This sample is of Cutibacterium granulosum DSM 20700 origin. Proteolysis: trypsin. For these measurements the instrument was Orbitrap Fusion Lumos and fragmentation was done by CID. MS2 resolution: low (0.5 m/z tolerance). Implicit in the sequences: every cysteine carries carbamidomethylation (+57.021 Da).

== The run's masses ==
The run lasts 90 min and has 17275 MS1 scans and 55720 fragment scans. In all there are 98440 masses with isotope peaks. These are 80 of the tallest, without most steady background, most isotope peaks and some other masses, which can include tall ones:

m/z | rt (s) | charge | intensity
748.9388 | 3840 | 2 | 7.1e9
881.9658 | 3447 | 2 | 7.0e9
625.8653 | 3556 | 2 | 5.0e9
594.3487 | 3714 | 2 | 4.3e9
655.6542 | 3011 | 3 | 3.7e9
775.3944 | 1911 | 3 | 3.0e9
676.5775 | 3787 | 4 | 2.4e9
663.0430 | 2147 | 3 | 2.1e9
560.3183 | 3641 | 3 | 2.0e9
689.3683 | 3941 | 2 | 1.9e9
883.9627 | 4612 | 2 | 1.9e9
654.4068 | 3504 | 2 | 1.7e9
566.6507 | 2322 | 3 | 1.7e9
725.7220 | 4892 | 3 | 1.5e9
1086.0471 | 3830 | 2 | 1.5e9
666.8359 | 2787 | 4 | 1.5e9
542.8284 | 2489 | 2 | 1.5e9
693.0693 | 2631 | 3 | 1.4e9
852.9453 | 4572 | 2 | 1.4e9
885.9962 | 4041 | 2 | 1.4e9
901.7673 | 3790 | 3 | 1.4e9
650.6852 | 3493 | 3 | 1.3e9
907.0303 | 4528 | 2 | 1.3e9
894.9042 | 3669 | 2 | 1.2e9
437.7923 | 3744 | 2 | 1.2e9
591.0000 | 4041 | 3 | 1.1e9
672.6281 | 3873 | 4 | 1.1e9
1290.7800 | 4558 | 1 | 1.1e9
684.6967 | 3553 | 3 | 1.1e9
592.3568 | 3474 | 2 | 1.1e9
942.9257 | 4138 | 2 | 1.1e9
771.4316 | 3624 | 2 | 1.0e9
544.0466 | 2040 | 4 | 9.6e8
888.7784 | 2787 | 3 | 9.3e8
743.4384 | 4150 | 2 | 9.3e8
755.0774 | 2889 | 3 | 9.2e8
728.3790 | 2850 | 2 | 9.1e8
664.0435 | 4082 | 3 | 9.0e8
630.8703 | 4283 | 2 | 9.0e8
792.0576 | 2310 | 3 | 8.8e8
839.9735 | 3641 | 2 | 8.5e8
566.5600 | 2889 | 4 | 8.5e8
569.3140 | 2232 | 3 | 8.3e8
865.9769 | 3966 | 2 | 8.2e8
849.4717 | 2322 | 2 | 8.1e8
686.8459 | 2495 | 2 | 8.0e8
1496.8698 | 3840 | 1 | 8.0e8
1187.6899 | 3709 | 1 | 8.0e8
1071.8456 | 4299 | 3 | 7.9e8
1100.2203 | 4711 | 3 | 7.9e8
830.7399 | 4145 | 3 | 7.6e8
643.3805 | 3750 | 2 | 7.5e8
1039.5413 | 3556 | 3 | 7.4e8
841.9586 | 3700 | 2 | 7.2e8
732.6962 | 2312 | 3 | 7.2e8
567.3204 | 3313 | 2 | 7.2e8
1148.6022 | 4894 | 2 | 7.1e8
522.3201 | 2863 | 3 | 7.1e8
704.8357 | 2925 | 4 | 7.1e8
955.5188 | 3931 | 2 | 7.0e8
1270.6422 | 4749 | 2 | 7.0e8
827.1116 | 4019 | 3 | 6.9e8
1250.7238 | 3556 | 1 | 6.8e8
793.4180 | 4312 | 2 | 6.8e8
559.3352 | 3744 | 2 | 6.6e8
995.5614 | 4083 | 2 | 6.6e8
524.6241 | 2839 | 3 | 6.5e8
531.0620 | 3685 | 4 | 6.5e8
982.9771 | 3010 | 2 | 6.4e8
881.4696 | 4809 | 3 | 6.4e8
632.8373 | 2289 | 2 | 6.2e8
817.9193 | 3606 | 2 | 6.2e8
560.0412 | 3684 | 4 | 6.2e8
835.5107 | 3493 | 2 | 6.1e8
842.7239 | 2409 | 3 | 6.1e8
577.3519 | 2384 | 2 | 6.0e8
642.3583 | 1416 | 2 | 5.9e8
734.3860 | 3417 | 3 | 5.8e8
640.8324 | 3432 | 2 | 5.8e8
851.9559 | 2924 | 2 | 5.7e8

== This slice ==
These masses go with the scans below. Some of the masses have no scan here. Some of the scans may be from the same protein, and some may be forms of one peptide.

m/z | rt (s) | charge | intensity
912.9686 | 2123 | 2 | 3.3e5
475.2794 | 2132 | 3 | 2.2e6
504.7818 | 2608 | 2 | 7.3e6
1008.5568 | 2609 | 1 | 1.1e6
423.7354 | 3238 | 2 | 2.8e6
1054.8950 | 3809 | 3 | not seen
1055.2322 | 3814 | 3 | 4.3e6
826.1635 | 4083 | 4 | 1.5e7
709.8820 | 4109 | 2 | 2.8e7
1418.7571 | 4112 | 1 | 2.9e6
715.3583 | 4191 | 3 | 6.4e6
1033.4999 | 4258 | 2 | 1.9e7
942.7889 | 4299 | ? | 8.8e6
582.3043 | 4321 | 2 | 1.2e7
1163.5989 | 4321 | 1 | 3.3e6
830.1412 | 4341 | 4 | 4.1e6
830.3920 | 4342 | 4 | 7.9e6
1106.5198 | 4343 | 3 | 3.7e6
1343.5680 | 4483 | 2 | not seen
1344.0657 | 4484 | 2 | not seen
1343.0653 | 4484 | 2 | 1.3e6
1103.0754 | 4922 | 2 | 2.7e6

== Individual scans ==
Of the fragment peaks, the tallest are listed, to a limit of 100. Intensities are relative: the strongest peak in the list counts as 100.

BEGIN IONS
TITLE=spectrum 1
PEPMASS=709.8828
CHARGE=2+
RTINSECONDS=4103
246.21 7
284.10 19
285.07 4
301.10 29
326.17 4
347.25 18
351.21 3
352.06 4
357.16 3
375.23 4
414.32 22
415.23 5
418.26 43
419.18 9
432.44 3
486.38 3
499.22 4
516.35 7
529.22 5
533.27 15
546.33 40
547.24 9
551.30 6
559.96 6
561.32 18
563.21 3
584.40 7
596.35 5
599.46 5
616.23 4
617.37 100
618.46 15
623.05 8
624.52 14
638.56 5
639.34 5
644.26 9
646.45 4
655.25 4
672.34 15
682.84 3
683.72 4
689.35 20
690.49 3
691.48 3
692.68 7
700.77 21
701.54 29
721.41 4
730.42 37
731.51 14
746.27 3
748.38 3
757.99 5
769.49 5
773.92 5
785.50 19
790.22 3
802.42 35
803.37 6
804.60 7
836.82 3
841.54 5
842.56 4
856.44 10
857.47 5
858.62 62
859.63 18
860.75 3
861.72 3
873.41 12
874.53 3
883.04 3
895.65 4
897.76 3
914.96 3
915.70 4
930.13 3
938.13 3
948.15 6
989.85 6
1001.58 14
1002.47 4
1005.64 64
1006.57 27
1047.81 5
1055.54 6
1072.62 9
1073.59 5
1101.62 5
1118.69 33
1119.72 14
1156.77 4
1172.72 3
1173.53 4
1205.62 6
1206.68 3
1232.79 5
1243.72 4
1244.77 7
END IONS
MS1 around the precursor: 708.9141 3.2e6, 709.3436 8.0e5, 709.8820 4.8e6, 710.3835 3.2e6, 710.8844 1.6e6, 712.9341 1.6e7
Likeliest peptide: WNLFQIAQATAR
Confidence in the match: near certain
Protein: Trehalose phosphorylase (H641_01868, U1GMM3)
Labelled peaks: y2 at 246.21, b2-NH3 at 284.10, b2 at 301.10, y3 at 347.25, b3 at 414.32, b3 iso1 at 415.23, y4 at 418.26, y4 iso1 at 419.18, a4 at 533.27, y5 at 546.33, y5 iso1 at 547.24, b4 at 561.32, y6-H2O at 599.46, y6 at 617.37, y6 iso1 at 618.46, b5-NH3 at 672.34, b5 at 689.35, b5 iso1 at 690.49, prec-H2O++ at 700.77, y7 at 730.42, y7 iso1 at 731.51, b6-NH3 at 785.50, b6 at 802.42, b6 iso1 at 803.37, y8-NH3 at 841.54, b7-NH3 at 856.44, b7-NH3 iso1 at 857.47, y8 at 858.62, y8 iso1 at 859.63, b7 at 873.41, b7 iso1 at 874.53, b8 at 1001.58, b8 iso1 at 1002.47, y9 at 1005.64, y9 iso1 at 1006.57, b9-NH3 at 1055.54, b9 at 1072.62, b9 iso1 at 1073.59, y10-NH3 at 1101.62, y10 at 1118.69, y10 iso1 at 1119.72, y11 at 1232.79, b11 at 1244.77

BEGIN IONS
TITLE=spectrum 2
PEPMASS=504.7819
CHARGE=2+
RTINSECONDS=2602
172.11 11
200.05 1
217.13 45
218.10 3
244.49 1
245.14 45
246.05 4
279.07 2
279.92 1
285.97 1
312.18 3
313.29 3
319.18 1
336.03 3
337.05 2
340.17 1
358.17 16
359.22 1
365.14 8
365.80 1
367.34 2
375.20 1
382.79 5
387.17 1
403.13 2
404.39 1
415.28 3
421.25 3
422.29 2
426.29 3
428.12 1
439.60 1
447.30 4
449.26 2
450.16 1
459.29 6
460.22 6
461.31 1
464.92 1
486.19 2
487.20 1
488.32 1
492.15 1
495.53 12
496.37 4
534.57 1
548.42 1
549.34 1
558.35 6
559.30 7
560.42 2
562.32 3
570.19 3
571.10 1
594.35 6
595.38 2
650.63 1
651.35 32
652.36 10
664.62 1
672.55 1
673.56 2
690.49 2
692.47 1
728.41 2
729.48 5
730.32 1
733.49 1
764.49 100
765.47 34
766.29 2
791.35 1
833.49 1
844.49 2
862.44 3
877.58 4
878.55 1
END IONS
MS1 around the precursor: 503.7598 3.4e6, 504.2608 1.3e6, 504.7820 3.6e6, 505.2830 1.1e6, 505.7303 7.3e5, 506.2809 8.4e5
Likeliest peptide: MILGFQTAK
Confidence in the match: near certain
Protein: Trehalose phosphorylase (H641_01868, U1GMM3)
Labelled peaks: a2 at 217.13, b2 at 245.14, b3 at 358.17, b3 iso1 at 359.22, y7++ at 382.79, b4 at 415.28, y4 at 447.30, prec-H2O++ at 495.53, b5 at 562.32, y5 at 594.35, y5 iso1 at 595.38, y6 at 651.35, y6 iso1 at 652.36, y7 at 764.49, y7 iso1 at 765.47, b8 at 862.44, y8 at 877.58, y8 iso1 at 878.55

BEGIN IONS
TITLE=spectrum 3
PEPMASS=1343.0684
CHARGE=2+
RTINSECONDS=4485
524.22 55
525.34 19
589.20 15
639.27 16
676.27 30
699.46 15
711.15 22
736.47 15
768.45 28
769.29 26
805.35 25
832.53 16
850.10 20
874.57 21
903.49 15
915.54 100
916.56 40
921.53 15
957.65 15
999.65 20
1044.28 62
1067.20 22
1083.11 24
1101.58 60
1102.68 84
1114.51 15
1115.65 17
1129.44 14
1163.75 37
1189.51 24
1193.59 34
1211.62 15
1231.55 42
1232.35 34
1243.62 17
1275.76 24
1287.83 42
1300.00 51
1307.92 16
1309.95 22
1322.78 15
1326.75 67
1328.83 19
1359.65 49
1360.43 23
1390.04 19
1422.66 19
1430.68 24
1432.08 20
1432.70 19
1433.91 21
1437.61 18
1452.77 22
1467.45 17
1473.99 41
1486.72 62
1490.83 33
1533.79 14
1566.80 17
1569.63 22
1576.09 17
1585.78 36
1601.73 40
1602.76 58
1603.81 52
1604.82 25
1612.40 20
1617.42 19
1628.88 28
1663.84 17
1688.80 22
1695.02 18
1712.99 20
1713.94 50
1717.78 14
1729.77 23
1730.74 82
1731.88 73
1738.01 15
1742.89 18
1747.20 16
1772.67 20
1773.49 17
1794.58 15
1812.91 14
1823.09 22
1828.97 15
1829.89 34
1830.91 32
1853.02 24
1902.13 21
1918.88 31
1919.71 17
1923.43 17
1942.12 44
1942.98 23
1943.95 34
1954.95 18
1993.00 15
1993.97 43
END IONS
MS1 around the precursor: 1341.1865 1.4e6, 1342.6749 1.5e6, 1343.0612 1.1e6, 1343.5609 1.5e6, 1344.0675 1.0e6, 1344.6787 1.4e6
Likeliest peptide: EQGYESYVQDQQEWFEDYWR
Confidence in the match: very likely
Protein: Trehalose phosphorylase (H641_01868, U1GMM3)
Labelled peaks: y3 at 524.22, y3 iso1 at 525.34, b5-H2O at 589.20, y4 at 639.27, b6-H2O at 676.27, y5 at 768.45, y6 at 915.54, y6 iso1 at 916.56, y7 at 1101.58, b12-H2O at 1437.61, y10 at 1486.72, b13-H2O at 1566.80, y11 at 1601.73, y12 at 1729.77, y13 at 1828.97

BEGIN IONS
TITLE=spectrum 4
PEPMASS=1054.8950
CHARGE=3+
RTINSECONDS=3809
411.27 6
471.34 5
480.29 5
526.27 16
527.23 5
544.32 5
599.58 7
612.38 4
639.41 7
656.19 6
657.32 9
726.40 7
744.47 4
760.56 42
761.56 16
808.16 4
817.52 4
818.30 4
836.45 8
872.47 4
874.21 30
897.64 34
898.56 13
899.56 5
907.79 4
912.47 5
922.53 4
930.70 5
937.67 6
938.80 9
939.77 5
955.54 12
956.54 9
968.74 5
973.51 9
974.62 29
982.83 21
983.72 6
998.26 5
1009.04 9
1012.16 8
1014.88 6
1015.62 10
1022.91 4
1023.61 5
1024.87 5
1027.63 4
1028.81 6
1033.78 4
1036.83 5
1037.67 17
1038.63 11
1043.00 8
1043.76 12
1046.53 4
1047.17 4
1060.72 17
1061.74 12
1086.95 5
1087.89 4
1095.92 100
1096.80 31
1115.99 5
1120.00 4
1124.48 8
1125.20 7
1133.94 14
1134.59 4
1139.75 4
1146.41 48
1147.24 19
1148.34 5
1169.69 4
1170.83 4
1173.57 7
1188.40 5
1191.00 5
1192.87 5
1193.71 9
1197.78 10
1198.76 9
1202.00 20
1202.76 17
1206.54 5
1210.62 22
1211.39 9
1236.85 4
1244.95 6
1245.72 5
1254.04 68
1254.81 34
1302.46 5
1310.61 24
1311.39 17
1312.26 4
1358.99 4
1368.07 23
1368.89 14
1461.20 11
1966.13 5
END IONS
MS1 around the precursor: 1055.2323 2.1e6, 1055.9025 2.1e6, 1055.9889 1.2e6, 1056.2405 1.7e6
Likeliest peptide: ELWDLSQTPESSRPLLLHYHPLVIYR
Confidence in the match: near certain
Protein: Trehalose phosphorylase (H641_01868, U1GMM3)
Labelled peaks: b3-H2O at 411.27, b4-H2O at 526.27, b4-H2O iso1 at 527.23, b4 at 544.32, y9++ at 599.58, b5-H2O at 639.41, b5 at 657.32, b6-H2O at 726.40, b6 at 744.47, y6 at 760.56, y6 iso1 at 761.56, y13++ at 817.52, y21+++ at 836.45, b7 at 872.47, y22+++ at 874.21, y7 at 897.64, y7 iso1 at 898.56, b8-H2O at 955.54, b8 at 973.51, b17-H2O++ or y24+++ at 974.62, y16++ at 982.83, y17++ at 1047.17, y8 at 1060.72, y8 iso1 at 1061.74, y18++ at 1095.92, b19++ at 1133.94, y19++ at 1146.41, y9 at 1197.78, y9 iso1 at 1198.76, b20++ or y20-NH3++ at 1202.00, y20++ at 1210.62, y21++ at 1254.04, y22++ or y10 at 1310.61, y23++ at 1368.07, y24++ at 1461.20, b17 at 1966.13

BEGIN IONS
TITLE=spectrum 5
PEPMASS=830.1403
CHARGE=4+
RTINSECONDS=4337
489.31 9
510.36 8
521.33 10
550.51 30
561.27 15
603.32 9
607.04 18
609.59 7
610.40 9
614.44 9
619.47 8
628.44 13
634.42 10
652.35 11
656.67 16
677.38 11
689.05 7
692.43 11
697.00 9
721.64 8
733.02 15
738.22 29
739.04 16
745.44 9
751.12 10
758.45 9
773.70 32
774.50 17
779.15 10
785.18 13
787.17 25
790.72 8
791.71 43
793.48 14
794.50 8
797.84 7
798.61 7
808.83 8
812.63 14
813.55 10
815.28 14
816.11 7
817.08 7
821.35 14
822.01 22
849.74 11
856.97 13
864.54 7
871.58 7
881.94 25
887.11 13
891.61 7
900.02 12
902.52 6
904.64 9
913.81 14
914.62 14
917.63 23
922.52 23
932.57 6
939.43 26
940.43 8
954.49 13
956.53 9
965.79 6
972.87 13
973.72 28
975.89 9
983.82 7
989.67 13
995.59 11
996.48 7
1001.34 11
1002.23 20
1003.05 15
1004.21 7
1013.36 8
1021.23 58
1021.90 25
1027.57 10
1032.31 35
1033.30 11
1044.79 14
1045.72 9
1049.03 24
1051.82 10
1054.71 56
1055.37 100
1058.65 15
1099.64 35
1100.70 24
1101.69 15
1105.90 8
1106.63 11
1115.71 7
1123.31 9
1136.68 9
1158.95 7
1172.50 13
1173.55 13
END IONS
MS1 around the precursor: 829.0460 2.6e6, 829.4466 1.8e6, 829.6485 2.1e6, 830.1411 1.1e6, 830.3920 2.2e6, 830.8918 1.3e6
Likeliest peptide: GVTGSGYEGHYFWDSEAYVIPMLTFTHPR
Confidence in the match: near certain
Protein: Trehalose phosphorylase (H641_01868, U1GMM3)
Labelled peaks: y4 at 510.36, b12++ at 628.44, y6 at 758.45, y13++ at 773.70, y19+++ at 791.71, y7 at 871.58, b16++ at 887.11, b17++ at 922.52, y26+++ at 1021.23, y17++ at 1032.31, y27+++ at 1054.71, y9 at 1099.64, y9 iso1 at 1100.70

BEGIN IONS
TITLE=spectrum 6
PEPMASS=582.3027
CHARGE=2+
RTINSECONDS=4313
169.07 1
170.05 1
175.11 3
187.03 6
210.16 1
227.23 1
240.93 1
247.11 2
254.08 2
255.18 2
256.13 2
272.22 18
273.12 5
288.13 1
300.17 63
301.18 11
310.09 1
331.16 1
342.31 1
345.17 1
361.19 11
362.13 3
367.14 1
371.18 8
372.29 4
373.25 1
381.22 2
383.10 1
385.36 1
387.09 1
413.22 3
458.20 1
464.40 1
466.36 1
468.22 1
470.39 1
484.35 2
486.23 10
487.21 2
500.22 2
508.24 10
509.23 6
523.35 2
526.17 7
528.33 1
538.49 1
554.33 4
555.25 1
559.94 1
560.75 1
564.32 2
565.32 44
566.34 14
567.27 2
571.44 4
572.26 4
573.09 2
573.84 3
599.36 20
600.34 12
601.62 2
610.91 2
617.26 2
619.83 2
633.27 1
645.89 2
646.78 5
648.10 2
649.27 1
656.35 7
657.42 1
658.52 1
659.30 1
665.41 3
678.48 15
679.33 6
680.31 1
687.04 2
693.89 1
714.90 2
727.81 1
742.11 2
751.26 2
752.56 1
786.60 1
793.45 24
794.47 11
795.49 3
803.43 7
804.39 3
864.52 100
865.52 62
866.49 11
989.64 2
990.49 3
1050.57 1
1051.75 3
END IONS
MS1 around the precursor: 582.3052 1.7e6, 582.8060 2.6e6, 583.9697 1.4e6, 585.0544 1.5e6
Likeliest peptide: LWADLGFWR
Confidence in the match: near certain
Protein: Trehalose phosphorylase (H641_01868, U1GMM3)
Labelled peaks: y1 at 175.11, a2 at 272.22, b2 at 300.17, y2 at 361.19, y2 iso1 at 362.13, b3 at 371.18, b4 at 486.23, b4 iso1 at 487.21, y3 at 508.24, y4 at 565.32, y4 iso1 at 566.34, b5 at 599.36, b6 at 656.35, b6 iso1 at 657.42, y5 at 678.48, y5 iso1 at 679.33, y6 at 793.45, y6 iso1 at 794.47, b7 at 803.43, b7 iso1 at 804.39, y7 at 864.52, y7 iso1 at 865.52

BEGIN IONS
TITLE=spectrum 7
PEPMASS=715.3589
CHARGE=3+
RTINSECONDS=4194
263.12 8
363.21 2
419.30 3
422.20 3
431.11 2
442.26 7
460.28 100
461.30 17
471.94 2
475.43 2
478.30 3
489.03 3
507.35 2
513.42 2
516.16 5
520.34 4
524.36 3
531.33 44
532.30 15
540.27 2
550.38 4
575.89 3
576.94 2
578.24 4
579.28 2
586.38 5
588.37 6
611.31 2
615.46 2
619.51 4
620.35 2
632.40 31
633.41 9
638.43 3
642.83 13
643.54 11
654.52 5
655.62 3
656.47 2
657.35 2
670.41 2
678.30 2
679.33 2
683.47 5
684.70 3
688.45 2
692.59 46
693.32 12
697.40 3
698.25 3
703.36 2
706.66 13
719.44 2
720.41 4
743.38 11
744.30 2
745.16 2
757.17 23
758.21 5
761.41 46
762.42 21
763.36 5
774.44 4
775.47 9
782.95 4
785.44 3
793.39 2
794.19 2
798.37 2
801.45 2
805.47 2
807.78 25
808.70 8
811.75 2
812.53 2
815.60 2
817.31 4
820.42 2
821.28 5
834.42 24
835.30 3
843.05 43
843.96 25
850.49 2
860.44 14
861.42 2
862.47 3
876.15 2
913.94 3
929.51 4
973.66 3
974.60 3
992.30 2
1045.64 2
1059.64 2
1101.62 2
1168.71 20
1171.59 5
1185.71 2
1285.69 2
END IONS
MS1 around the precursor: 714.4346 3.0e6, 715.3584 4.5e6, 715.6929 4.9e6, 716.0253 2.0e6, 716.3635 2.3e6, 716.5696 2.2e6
Likeliest peptide: WRFPDDPWALVETAPSTR
Confidence in the match: near certain
Protein: Trehalose phosphorylase (H641_01868, U1GMM3)
Labelled peaks: y3 at 363.21, y4-H2O at 442.26, y4 at 460.28, y4 iso1 at 461.30, y5 at 531.33, y5 iso1 at 532.30, b9++ at 586.38, y6 at 632.40, y6 iso1 at 633.41, b10++ at 642.83, b11++ at 692.59, y7-H2O at 743.38, y7-H2O iso1 at 744.30, b12++ at 757.17, y7 at 761.41, y7 iso1 at 762.42, b13++ at 807.78, b6 at 817.31, b14++ at 843.05, y8 at 860.44, y8 iso1 at 861.42, y9 at 973.66, b9 at 1171.59

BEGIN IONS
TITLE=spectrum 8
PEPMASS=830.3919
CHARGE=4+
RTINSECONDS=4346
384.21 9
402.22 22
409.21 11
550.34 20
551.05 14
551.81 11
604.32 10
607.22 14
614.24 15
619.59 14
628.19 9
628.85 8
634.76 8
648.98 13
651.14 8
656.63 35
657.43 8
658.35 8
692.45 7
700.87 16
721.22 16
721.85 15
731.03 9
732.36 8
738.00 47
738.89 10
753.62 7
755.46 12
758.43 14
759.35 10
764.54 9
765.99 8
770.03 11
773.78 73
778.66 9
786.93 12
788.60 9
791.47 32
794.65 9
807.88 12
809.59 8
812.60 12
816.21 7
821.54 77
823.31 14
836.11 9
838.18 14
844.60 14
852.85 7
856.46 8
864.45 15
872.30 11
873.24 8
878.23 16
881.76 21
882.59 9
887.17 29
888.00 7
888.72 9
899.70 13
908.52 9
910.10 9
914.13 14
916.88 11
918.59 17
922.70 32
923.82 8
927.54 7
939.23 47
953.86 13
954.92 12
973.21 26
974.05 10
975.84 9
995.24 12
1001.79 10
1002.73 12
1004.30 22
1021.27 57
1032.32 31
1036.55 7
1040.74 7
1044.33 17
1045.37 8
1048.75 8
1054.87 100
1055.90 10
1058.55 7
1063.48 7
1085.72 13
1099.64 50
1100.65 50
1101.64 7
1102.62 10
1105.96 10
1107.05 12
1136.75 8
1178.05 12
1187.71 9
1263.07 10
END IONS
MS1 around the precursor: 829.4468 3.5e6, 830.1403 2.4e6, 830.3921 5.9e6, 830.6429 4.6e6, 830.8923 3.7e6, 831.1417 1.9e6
Likeliest peptide: GVTGSGYEGHYFWDSEAYVIPMLTFTHPR as its M+1 isotope
Confidence in the match: near certain
Protein: Trehalose phosphorylase (H641_01868, U1GMM3)
Labelled peaks: b5-H2O at 384.21, b5 at 402.22, y3 at 409.21, b7-H2O at 604.32, y11++ at 656.63, y6 at 758.43, y13++ at 773.78, y14++ at 838.18, y15++ at 881.76, b16++ at 887.17, b17++ at 922.70, b10-H2O at 927.54, y16++ at 939.23, y26+++ at 1021.27, y17++ at 1032.32, y27+++ at 1054.87, y9 at 1099.64

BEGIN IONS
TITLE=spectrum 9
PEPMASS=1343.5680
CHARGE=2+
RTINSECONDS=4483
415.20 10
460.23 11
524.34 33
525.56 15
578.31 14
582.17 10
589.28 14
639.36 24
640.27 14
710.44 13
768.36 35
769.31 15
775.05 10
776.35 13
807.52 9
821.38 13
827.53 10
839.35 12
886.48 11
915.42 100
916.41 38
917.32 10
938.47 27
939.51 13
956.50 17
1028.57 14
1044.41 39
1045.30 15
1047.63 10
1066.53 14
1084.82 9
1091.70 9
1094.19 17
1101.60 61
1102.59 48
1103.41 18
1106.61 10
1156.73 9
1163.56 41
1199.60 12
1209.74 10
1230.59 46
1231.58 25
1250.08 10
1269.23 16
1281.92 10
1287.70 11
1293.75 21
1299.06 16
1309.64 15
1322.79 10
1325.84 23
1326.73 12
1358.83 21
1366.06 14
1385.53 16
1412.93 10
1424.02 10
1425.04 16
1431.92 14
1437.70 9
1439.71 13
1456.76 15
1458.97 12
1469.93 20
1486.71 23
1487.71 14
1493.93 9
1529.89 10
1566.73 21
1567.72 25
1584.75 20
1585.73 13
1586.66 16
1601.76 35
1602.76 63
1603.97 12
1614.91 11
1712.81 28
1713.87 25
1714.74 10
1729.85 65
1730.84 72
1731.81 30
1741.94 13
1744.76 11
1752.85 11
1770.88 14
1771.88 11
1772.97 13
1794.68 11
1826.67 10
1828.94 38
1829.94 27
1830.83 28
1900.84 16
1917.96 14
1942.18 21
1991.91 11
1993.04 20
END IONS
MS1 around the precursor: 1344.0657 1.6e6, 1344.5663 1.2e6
Likeliest peptide: EQGYESYVQDQQEWFEDYWR as its M+1 isotope
Confidence in the match: near certain
Protein: Trehalose phosphorylase (H641_01868, U1GMM3)
Labelled peaks: b4-H2O at 460.23, y3 at 524.34, b5-H2O at 589.28, y4 at 639.36, y5 at 768.36, y5 iso1 at 769.31, b7-H2O at 839.35, y6 at 915.42, y6 iso1 at 916.41, b8-H2O at 938.47, b8 at 956.50, b9-H2O at 1066.53, y7 at 1101.60, y7 iso1 at 1102.59, b10 at 1199.60, y8 at 1230.59, y8 iso1 at 1231.58, b11-H2O at 1309.64, b12-H2O at 1437.70, y10 at 1486.71, y10 iso1 at 1487.71, b13-H2O at 1566.73, b13-NH3 at 1567.72, b13 at 1584.75, b13 iso1 at 1585.73, y11 at 1601.76, y12-NH3 at 1712.81, y12-NH3 iso1 at 1713.87, y12 at 1729.85, y12 iso1 at 1730.84, b14-H2O at 1752.85, b14 at 1770.88, b14 iso1 at 1771.88, y13 at 1828.94, y13 iso1 at 1829.94, b15-NH3 at 1900.84, b15 at 1917.96, y14 at 1991.91

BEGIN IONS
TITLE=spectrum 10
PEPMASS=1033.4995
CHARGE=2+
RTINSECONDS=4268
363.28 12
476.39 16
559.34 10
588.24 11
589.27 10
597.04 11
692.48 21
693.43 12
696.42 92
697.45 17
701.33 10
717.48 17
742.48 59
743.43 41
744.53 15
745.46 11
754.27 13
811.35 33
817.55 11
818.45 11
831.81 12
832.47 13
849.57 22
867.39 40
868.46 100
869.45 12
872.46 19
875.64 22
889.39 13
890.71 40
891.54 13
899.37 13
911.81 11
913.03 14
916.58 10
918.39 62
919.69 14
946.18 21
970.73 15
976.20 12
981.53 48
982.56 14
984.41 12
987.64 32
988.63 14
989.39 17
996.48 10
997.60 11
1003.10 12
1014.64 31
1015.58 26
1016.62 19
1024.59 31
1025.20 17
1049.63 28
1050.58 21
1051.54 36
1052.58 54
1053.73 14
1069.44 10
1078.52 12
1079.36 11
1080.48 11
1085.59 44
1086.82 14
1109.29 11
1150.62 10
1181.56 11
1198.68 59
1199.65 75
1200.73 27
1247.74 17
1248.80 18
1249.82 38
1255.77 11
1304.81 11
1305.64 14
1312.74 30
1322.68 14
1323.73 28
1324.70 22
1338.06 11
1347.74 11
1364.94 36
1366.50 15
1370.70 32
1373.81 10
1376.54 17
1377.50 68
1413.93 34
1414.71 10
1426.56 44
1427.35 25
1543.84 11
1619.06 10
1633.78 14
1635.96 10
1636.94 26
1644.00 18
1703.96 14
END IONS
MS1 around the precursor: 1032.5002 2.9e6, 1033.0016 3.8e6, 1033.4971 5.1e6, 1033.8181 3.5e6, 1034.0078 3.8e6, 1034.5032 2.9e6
Likeliest peptide: DLGHTETLFALGN[Deamidated]GYLGMR
Confidence in the match: very likely
Protein: Trehalose phosphorylase (H641_01868, U1GMM3)
Labelled peaks: y3 at 363.28, y4 at 476.39, y6 at 696.42, y6 iso1 at 697.45, b7 at 754.27, y7 at 811.35, b8 at 867.39, y8 at 868.46, y8 iso1 at 869.45, y17++ at 919.69, y18++ at 976.20, y9 at 981.53, y9 iso1 at 982.56, b9-H2O at 996.48, b9 at 1014.64, prec-H2O++ at 1024.59, y10 at 1052.58, y10 iso1 at 1053.73, b10 at 1085.59, b11 at 1198.68, y11 at 1199.65, y11 iso1 at 1200.73, b12 at 1255.77, y12 at 1312.74, b13 at 1370.70, y13 at 1413.93, y15 at 1644.00, b16 at 1703.96

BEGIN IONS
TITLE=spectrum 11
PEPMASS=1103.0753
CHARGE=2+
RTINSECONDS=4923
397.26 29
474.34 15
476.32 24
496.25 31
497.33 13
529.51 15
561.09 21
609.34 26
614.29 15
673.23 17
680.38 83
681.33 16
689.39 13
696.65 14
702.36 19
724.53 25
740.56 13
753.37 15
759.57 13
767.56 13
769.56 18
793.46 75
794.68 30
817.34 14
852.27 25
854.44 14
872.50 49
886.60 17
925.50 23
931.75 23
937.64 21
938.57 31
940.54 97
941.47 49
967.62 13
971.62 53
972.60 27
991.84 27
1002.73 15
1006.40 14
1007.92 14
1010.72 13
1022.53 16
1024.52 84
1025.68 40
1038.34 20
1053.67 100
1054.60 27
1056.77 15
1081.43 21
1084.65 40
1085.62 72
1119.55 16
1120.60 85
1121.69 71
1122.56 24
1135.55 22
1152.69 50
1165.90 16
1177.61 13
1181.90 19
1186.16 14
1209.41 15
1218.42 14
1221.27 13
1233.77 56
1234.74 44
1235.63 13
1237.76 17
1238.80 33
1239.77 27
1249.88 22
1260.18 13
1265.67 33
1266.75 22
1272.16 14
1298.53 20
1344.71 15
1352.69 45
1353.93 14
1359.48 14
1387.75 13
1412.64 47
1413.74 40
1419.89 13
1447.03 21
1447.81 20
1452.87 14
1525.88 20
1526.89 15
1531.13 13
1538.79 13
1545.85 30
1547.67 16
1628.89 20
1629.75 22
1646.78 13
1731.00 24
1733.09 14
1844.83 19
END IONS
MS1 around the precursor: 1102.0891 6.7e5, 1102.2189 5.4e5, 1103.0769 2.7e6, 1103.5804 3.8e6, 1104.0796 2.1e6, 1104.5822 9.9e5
Likeliest peptide: [Gln->pyro-Glu]-QADVVLALFLQGDQFTDTIK
Confidence in the match: near certain
Protein: Trehalose phosphorylase (H641_01868, U1GMM3)
Labelled peaks: b4 at 397.26, y4 at 476.32, b5 at 496.25, b5 iso1 at 497.33, b6 at 609.34, b7 at 680.38, b7 iso1 at 681.33, y6 at 724.53, b8 at 793.46, b9 at 940.54, b9 iso1 at 941.47, y8 at 967.62, y9 at 1024.52, y9 iso1 at 1025.68, b10 at 1053.67, b10 iso1 at 1054.60, y10-NH3 at 1135.55, y10 at 1152.69, b12 at 1238.80, b12 iso1 at 1239.77, y11 at 1265.67, y11 iso1 at 1266.75, y12 at 1412.64, y12 iso1 at 1413.74, y13 at 1525.88, y13 iso1 at 1526.89, b15 at 1628.89, b15 iso1 at 1629.75, b17 at 1844.83

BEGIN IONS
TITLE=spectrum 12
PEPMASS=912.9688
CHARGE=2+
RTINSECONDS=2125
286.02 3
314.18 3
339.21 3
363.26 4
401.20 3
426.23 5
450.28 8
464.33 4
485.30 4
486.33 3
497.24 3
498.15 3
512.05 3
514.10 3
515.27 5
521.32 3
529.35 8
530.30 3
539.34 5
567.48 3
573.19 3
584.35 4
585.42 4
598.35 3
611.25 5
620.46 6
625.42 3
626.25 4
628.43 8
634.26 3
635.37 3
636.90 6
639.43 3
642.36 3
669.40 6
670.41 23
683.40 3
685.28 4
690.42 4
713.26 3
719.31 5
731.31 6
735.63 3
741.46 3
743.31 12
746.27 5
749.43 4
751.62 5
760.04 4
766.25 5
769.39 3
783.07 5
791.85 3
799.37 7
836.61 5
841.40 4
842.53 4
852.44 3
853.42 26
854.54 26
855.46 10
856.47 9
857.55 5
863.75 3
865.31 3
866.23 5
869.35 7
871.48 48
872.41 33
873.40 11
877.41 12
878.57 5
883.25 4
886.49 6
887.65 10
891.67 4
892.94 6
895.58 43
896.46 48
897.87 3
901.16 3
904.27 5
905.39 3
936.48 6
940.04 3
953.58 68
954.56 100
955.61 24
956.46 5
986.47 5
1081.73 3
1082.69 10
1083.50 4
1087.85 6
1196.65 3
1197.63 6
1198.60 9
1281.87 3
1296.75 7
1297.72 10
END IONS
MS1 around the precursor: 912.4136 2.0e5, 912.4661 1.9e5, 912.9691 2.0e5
Likeliest peptide: TADIQVDGAPPGTQQAVR as its M+1 isotope
Confidence in the match: toss-up
Other candidates: TADIQVDGAPPGTQQ[Deamidated]AVR, long shot; TADIQVDGAPPGTQ[Deamidated]QAVR, long shot
Protein: Trehalose phosphorylase (H641_01868, U1GMM3), if the peptide is right
Labelled peaks under the best match: b4 at 401.20, b5 at 529.35, b5 iso1 at 530.30, y5-NH3 at 584.35, b6 at 628.43, y7-H2O at 741.46, b7 at 743.31, b9-H2O at 853.42, b9-NH3 at 854.54, b9-NH3 iso1 at 855.46, y8 at 856.47, y8 iso1 at 857.55, b9 at 871.48, b9 iso1 at 872.41, y9 at 953.58, y11 at 1081.73, y12 at 1196.65

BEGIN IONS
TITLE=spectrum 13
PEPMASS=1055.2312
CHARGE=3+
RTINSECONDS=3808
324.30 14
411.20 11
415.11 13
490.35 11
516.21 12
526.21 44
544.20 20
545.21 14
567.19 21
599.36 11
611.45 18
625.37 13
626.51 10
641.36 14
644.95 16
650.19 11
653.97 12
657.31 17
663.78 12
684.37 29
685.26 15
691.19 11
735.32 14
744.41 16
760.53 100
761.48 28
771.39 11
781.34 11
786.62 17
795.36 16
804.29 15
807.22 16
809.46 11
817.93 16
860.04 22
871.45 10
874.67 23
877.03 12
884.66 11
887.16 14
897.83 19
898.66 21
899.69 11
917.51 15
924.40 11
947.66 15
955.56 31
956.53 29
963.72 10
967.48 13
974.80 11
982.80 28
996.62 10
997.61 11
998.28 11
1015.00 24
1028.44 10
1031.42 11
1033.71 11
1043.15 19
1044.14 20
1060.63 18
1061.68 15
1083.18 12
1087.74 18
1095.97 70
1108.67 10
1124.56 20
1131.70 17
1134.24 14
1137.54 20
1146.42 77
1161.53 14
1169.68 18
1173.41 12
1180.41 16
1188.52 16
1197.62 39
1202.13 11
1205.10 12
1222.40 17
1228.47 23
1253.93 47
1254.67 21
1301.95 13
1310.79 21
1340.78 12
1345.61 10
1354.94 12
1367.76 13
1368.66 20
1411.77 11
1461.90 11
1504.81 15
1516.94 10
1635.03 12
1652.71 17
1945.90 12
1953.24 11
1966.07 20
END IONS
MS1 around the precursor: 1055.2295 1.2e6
Likeliest peptide: ELWDLSQTPESSRPLLLHYHPLVIYR as its M+1 isotope
Confidence in the match: very likely
Protein: Trehalose phosphorylase (H641_01868, U1GMM3)
Labelled peaks: b3-H2O at 411.20, b4-H2O at 526.21, b4 at 544.20, y9++ at 599.36, b5 at 657.31, b6 at 744.41, y6 at 760.53, y6 iso1 at 761.48, b8-H2O at 955.56, y16++ at 982.80, b18-H2O++ at 1043.15, y8 at 1060.63, y8 iso1 at 1061.68, y18++ at 1095.97, b19-H2O++ at 1124.56, y19++ at 1146.42, y9 at 1197.62, b20++ at 1202.13, y21++ at 1253.93, y10 at 1310.79, a12 at 1345.61, y23++ at 1367.76, b17 at 1966.07

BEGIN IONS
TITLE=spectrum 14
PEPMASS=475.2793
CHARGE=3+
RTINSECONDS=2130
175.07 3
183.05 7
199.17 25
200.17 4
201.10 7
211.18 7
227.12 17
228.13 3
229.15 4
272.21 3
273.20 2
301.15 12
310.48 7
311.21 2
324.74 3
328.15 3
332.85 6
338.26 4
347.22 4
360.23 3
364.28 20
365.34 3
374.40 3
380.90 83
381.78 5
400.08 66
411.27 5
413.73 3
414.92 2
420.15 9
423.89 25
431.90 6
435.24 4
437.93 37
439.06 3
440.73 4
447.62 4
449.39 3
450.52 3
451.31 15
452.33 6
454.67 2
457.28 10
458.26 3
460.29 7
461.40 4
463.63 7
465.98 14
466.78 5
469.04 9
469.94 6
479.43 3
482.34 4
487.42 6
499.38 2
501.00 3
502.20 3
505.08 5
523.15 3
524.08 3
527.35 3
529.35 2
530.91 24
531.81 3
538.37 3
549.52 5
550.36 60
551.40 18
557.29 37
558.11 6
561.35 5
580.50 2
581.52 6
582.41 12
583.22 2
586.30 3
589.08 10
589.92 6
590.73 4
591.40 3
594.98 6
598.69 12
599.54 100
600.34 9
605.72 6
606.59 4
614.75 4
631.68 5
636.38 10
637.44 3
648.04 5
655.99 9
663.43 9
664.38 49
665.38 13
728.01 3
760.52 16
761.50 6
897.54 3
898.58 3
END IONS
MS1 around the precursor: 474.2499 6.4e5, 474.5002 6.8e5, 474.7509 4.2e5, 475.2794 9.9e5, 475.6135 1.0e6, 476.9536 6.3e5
Relative to scan 4, the neutral mass is about 1738.85 Da lighter. The peaks in common include scan 4's y6, y7 and y9++. Shifted by that mass: scan 4's b17 to 227.12 (b2 here).
Likeliest peptide: LLHYHPLVIYR
Confidence in the match: near certain
Protein: Trehalose phosphorylase (H641_01868, U1GMM3)
Labelled peaks: y1 at 175.07, a2 at 199.17, b2 at 227.12, y2 at 338.26, b3 at 364.28, b3 iso1 at 365.34, y6++ at 380.90, y9+++ at 400.08, b7++ at 437.93, y3 at 451.31, y3 iso1 at 452.33, b4 at 527.35, y8++ at 530.91, y4 at 550.36, y4 iso1 at 551.40, y9++ at 599.54, y10++ at 655.99, y5 at 663.43, b5 at 664.38, b5 iso1 at 665.38, y6 at 760.52, y7 at 897.54

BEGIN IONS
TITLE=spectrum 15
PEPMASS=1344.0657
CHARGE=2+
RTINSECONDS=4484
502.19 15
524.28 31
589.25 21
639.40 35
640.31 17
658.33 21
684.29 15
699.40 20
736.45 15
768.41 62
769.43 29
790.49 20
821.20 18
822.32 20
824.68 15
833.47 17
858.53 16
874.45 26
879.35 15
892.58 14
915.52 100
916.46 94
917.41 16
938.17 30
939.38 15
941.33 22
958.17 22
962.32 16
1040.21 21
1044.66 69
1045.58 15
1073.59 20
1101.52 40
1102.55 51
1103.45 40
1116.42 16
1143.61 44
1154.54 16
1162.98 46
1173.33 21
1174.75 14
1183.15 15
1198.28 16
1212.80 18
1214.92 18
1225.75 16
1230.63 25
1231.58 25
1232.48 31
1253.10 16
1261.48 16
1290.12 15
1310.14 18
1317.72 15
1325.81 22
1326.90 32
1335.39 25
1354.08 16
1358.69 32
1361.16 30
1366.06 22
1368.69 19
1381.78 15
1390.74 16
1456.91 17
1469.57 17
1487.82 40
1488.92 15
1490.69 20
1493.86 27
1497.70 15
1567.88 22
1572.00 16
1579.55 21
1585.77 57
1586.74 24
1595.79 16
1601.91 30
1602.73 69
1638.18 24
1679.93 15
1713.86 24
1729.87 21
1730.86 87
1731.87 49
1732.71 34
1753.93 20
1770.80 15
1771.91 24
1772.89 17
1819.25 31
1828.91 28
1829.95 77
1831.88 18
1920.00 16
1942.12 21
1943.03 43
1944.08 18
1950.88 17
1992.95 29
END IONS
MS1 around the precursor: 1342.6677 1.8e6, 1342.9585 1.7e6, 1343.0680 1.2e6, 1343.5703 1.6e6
Likeliest peptide: EQGYESYVQDQ[Deamidated]QEWFEDYWR as its M+1 isotope
Confidence in the match: likely
Other candidates: EQGYESYVQDQQ[Deamidated]EWFEDYWR as its M+1 isotope, long shot
Protein: Trehalose phosphorylase (H641_01868, U1GMM3)
Labelled peaks under the best match: y3 at 524.28, b5-H2O at 589.25, y4 at 639.40, y4 iso1 at 640.31, y5 at 768.41, y5 iso1 at 769.43, y6 at 915.52, y7 at 1101.52, y8 at 1230.63, y9 at 1358.69, y10 at 1487.82, y10 iso1 at 1488.92, b13 at 1585.77, b13 iso1 at 1586.74, y11 at 1602.73, y12 at 1730.86, y12 iso1 at 1731.87, b14 at 1771.91, b14 iso1 at 1772.89, y13 at 1829.95, y14 at 1992.95

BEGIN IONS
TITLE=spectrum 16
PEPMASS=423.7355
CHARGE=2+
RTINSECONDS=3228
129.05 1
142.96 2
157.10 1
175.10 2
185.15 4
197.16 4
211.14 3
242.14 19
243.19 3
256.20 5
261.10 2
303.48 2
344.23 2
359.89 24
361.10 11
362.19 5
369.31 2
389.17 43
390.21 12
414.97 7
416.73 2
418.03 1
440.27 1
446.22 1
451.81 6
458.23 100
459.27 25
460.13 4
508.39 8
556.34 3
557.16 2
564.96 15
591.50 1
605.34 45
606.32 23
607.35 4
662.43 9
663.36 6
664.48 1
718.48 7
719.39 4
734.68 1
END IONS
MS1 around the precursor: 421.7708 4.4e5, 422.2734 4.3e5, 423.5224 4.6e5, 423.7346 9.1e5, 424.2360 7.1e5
Likeliest peptide: GALFPWR
Confidence in the match: near certain
Protein: Trehalose phosphorylase (H641_01868, U1GMM3)
Labelled peaks: b2 at 129.05, y1 at 175.10, b3 at 242.14, y5++ at 359.89, b4 at 389.17, b4 iso1 at 390.21, y3 at 458.23, y3 iso1 at 459.27, y4 at 605.34, y4 iso1 at 606.32, y5 at 718.48, y5 iso1 at 719.39

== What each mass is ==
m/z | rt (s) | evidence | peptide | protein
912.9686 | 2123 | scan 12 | TADIQVDGAPPGTQQAVR as its M+1 isotope (only a guess) | Trehalose phosphorylase (U1GMM3), if the peptide is right
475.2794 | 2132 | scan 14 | LLHYHPLVIYR | Trehalose phosphorylase (U1GMM3)
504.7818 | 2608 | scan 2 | MILGFQTAK | Trehalose phosphorylase (U1GMM3)
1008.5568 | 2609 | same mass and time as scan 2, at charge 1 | MILGFQTAK | Trehalose phosphorylase (U1GMM3)
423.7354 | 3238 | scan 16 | GALFPWR | Trehalose phosphorylase (U1GMM3)
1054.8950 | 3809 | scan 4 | ELWDLSQTPESSRPLLLHYHPLVIYR | Trehalose phosphorylase (U1GMM3)
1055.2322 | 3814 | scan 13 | ELWDLSQTPESSRPLLLHYHPLVIYR as its M+1 isotope | Trehalose phosphorylase (U1GMM3)
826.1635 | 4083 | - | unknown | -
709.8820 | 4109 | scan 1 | WNLFQIAQATAR | Trehalose phosphorylase (U1GMM3)
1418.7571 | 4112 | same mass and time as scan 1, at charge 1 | WNLFQIAQATAR | Trehalose phosphorylase (U1GMM3)
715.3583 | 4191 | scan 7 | WRFPDDPWALVETAPSTR | Trehalose phosphorylase (U1GMM3)
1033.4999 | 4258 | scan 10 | DLGHTETLFALGN[Deamidated]GYLGMR | Trehalose phosphorylase (U1GMM3)
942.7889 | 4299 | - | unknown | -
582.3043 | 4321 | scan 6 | LWADLGFWR | Trehalose phosphorylase (U1GMM3)
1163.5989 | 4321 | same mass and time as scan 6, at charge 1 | LWADLGFWR | Trehalose phosphorylase (U1GMM3)
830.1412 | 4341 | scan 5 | GVTGSGYEGHYFWDSEAYVIPMLTFTHPR | Trehalose phosphorylase (U1GMM3)
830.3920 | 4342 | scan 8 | GVTGSGYEGHYFWDSEAYVIPMLTFTHPR as its M+1 isotope | Trehalose phosphorylase (U1GMM3)
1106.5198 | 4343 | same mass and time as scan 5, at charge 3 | GVTGSGYEGHYFWDSEAYVIPMLTFTHPR | Trehalose phosphorylase (U1GMM3)
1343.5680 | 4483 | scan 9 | EQGYESYVQDQQEWFEDYWR as its M+1 isotope | Trehalose phosphorylase (U1GMM3)
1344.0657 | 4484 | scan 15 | EQGYESYVQDQ[Deamidated]QEWFEDYWR as its M+1 isotope (uncertain) | Trehalose phosphorylase (U1GMM3)
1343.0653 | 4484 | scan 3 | EQGYESYVQDQQEWFEDYWR | Trehalose phosphorylase (U1GMM3)
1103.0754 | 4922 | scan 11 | [Gln->pyro-Glu]-QADVVLALFLQGDQFTDTIK | Trehalose phosphorylase (U1GMM3)

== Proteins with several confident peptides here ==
- Scans 1, 2, 3, 4, 5, 6, 7, 8, 9, 10, 11, 13, 14, 15 and 16: 11 peptides of Trehalose phosphorylase (H641_01868, U1GMM3). These scans cover residues 10-46, 223-231, 307-326, 345-356, 366-394, 421-427, 482-490, 589-614 and 620-639 of its 834 residues. Scan 12 may belong here too.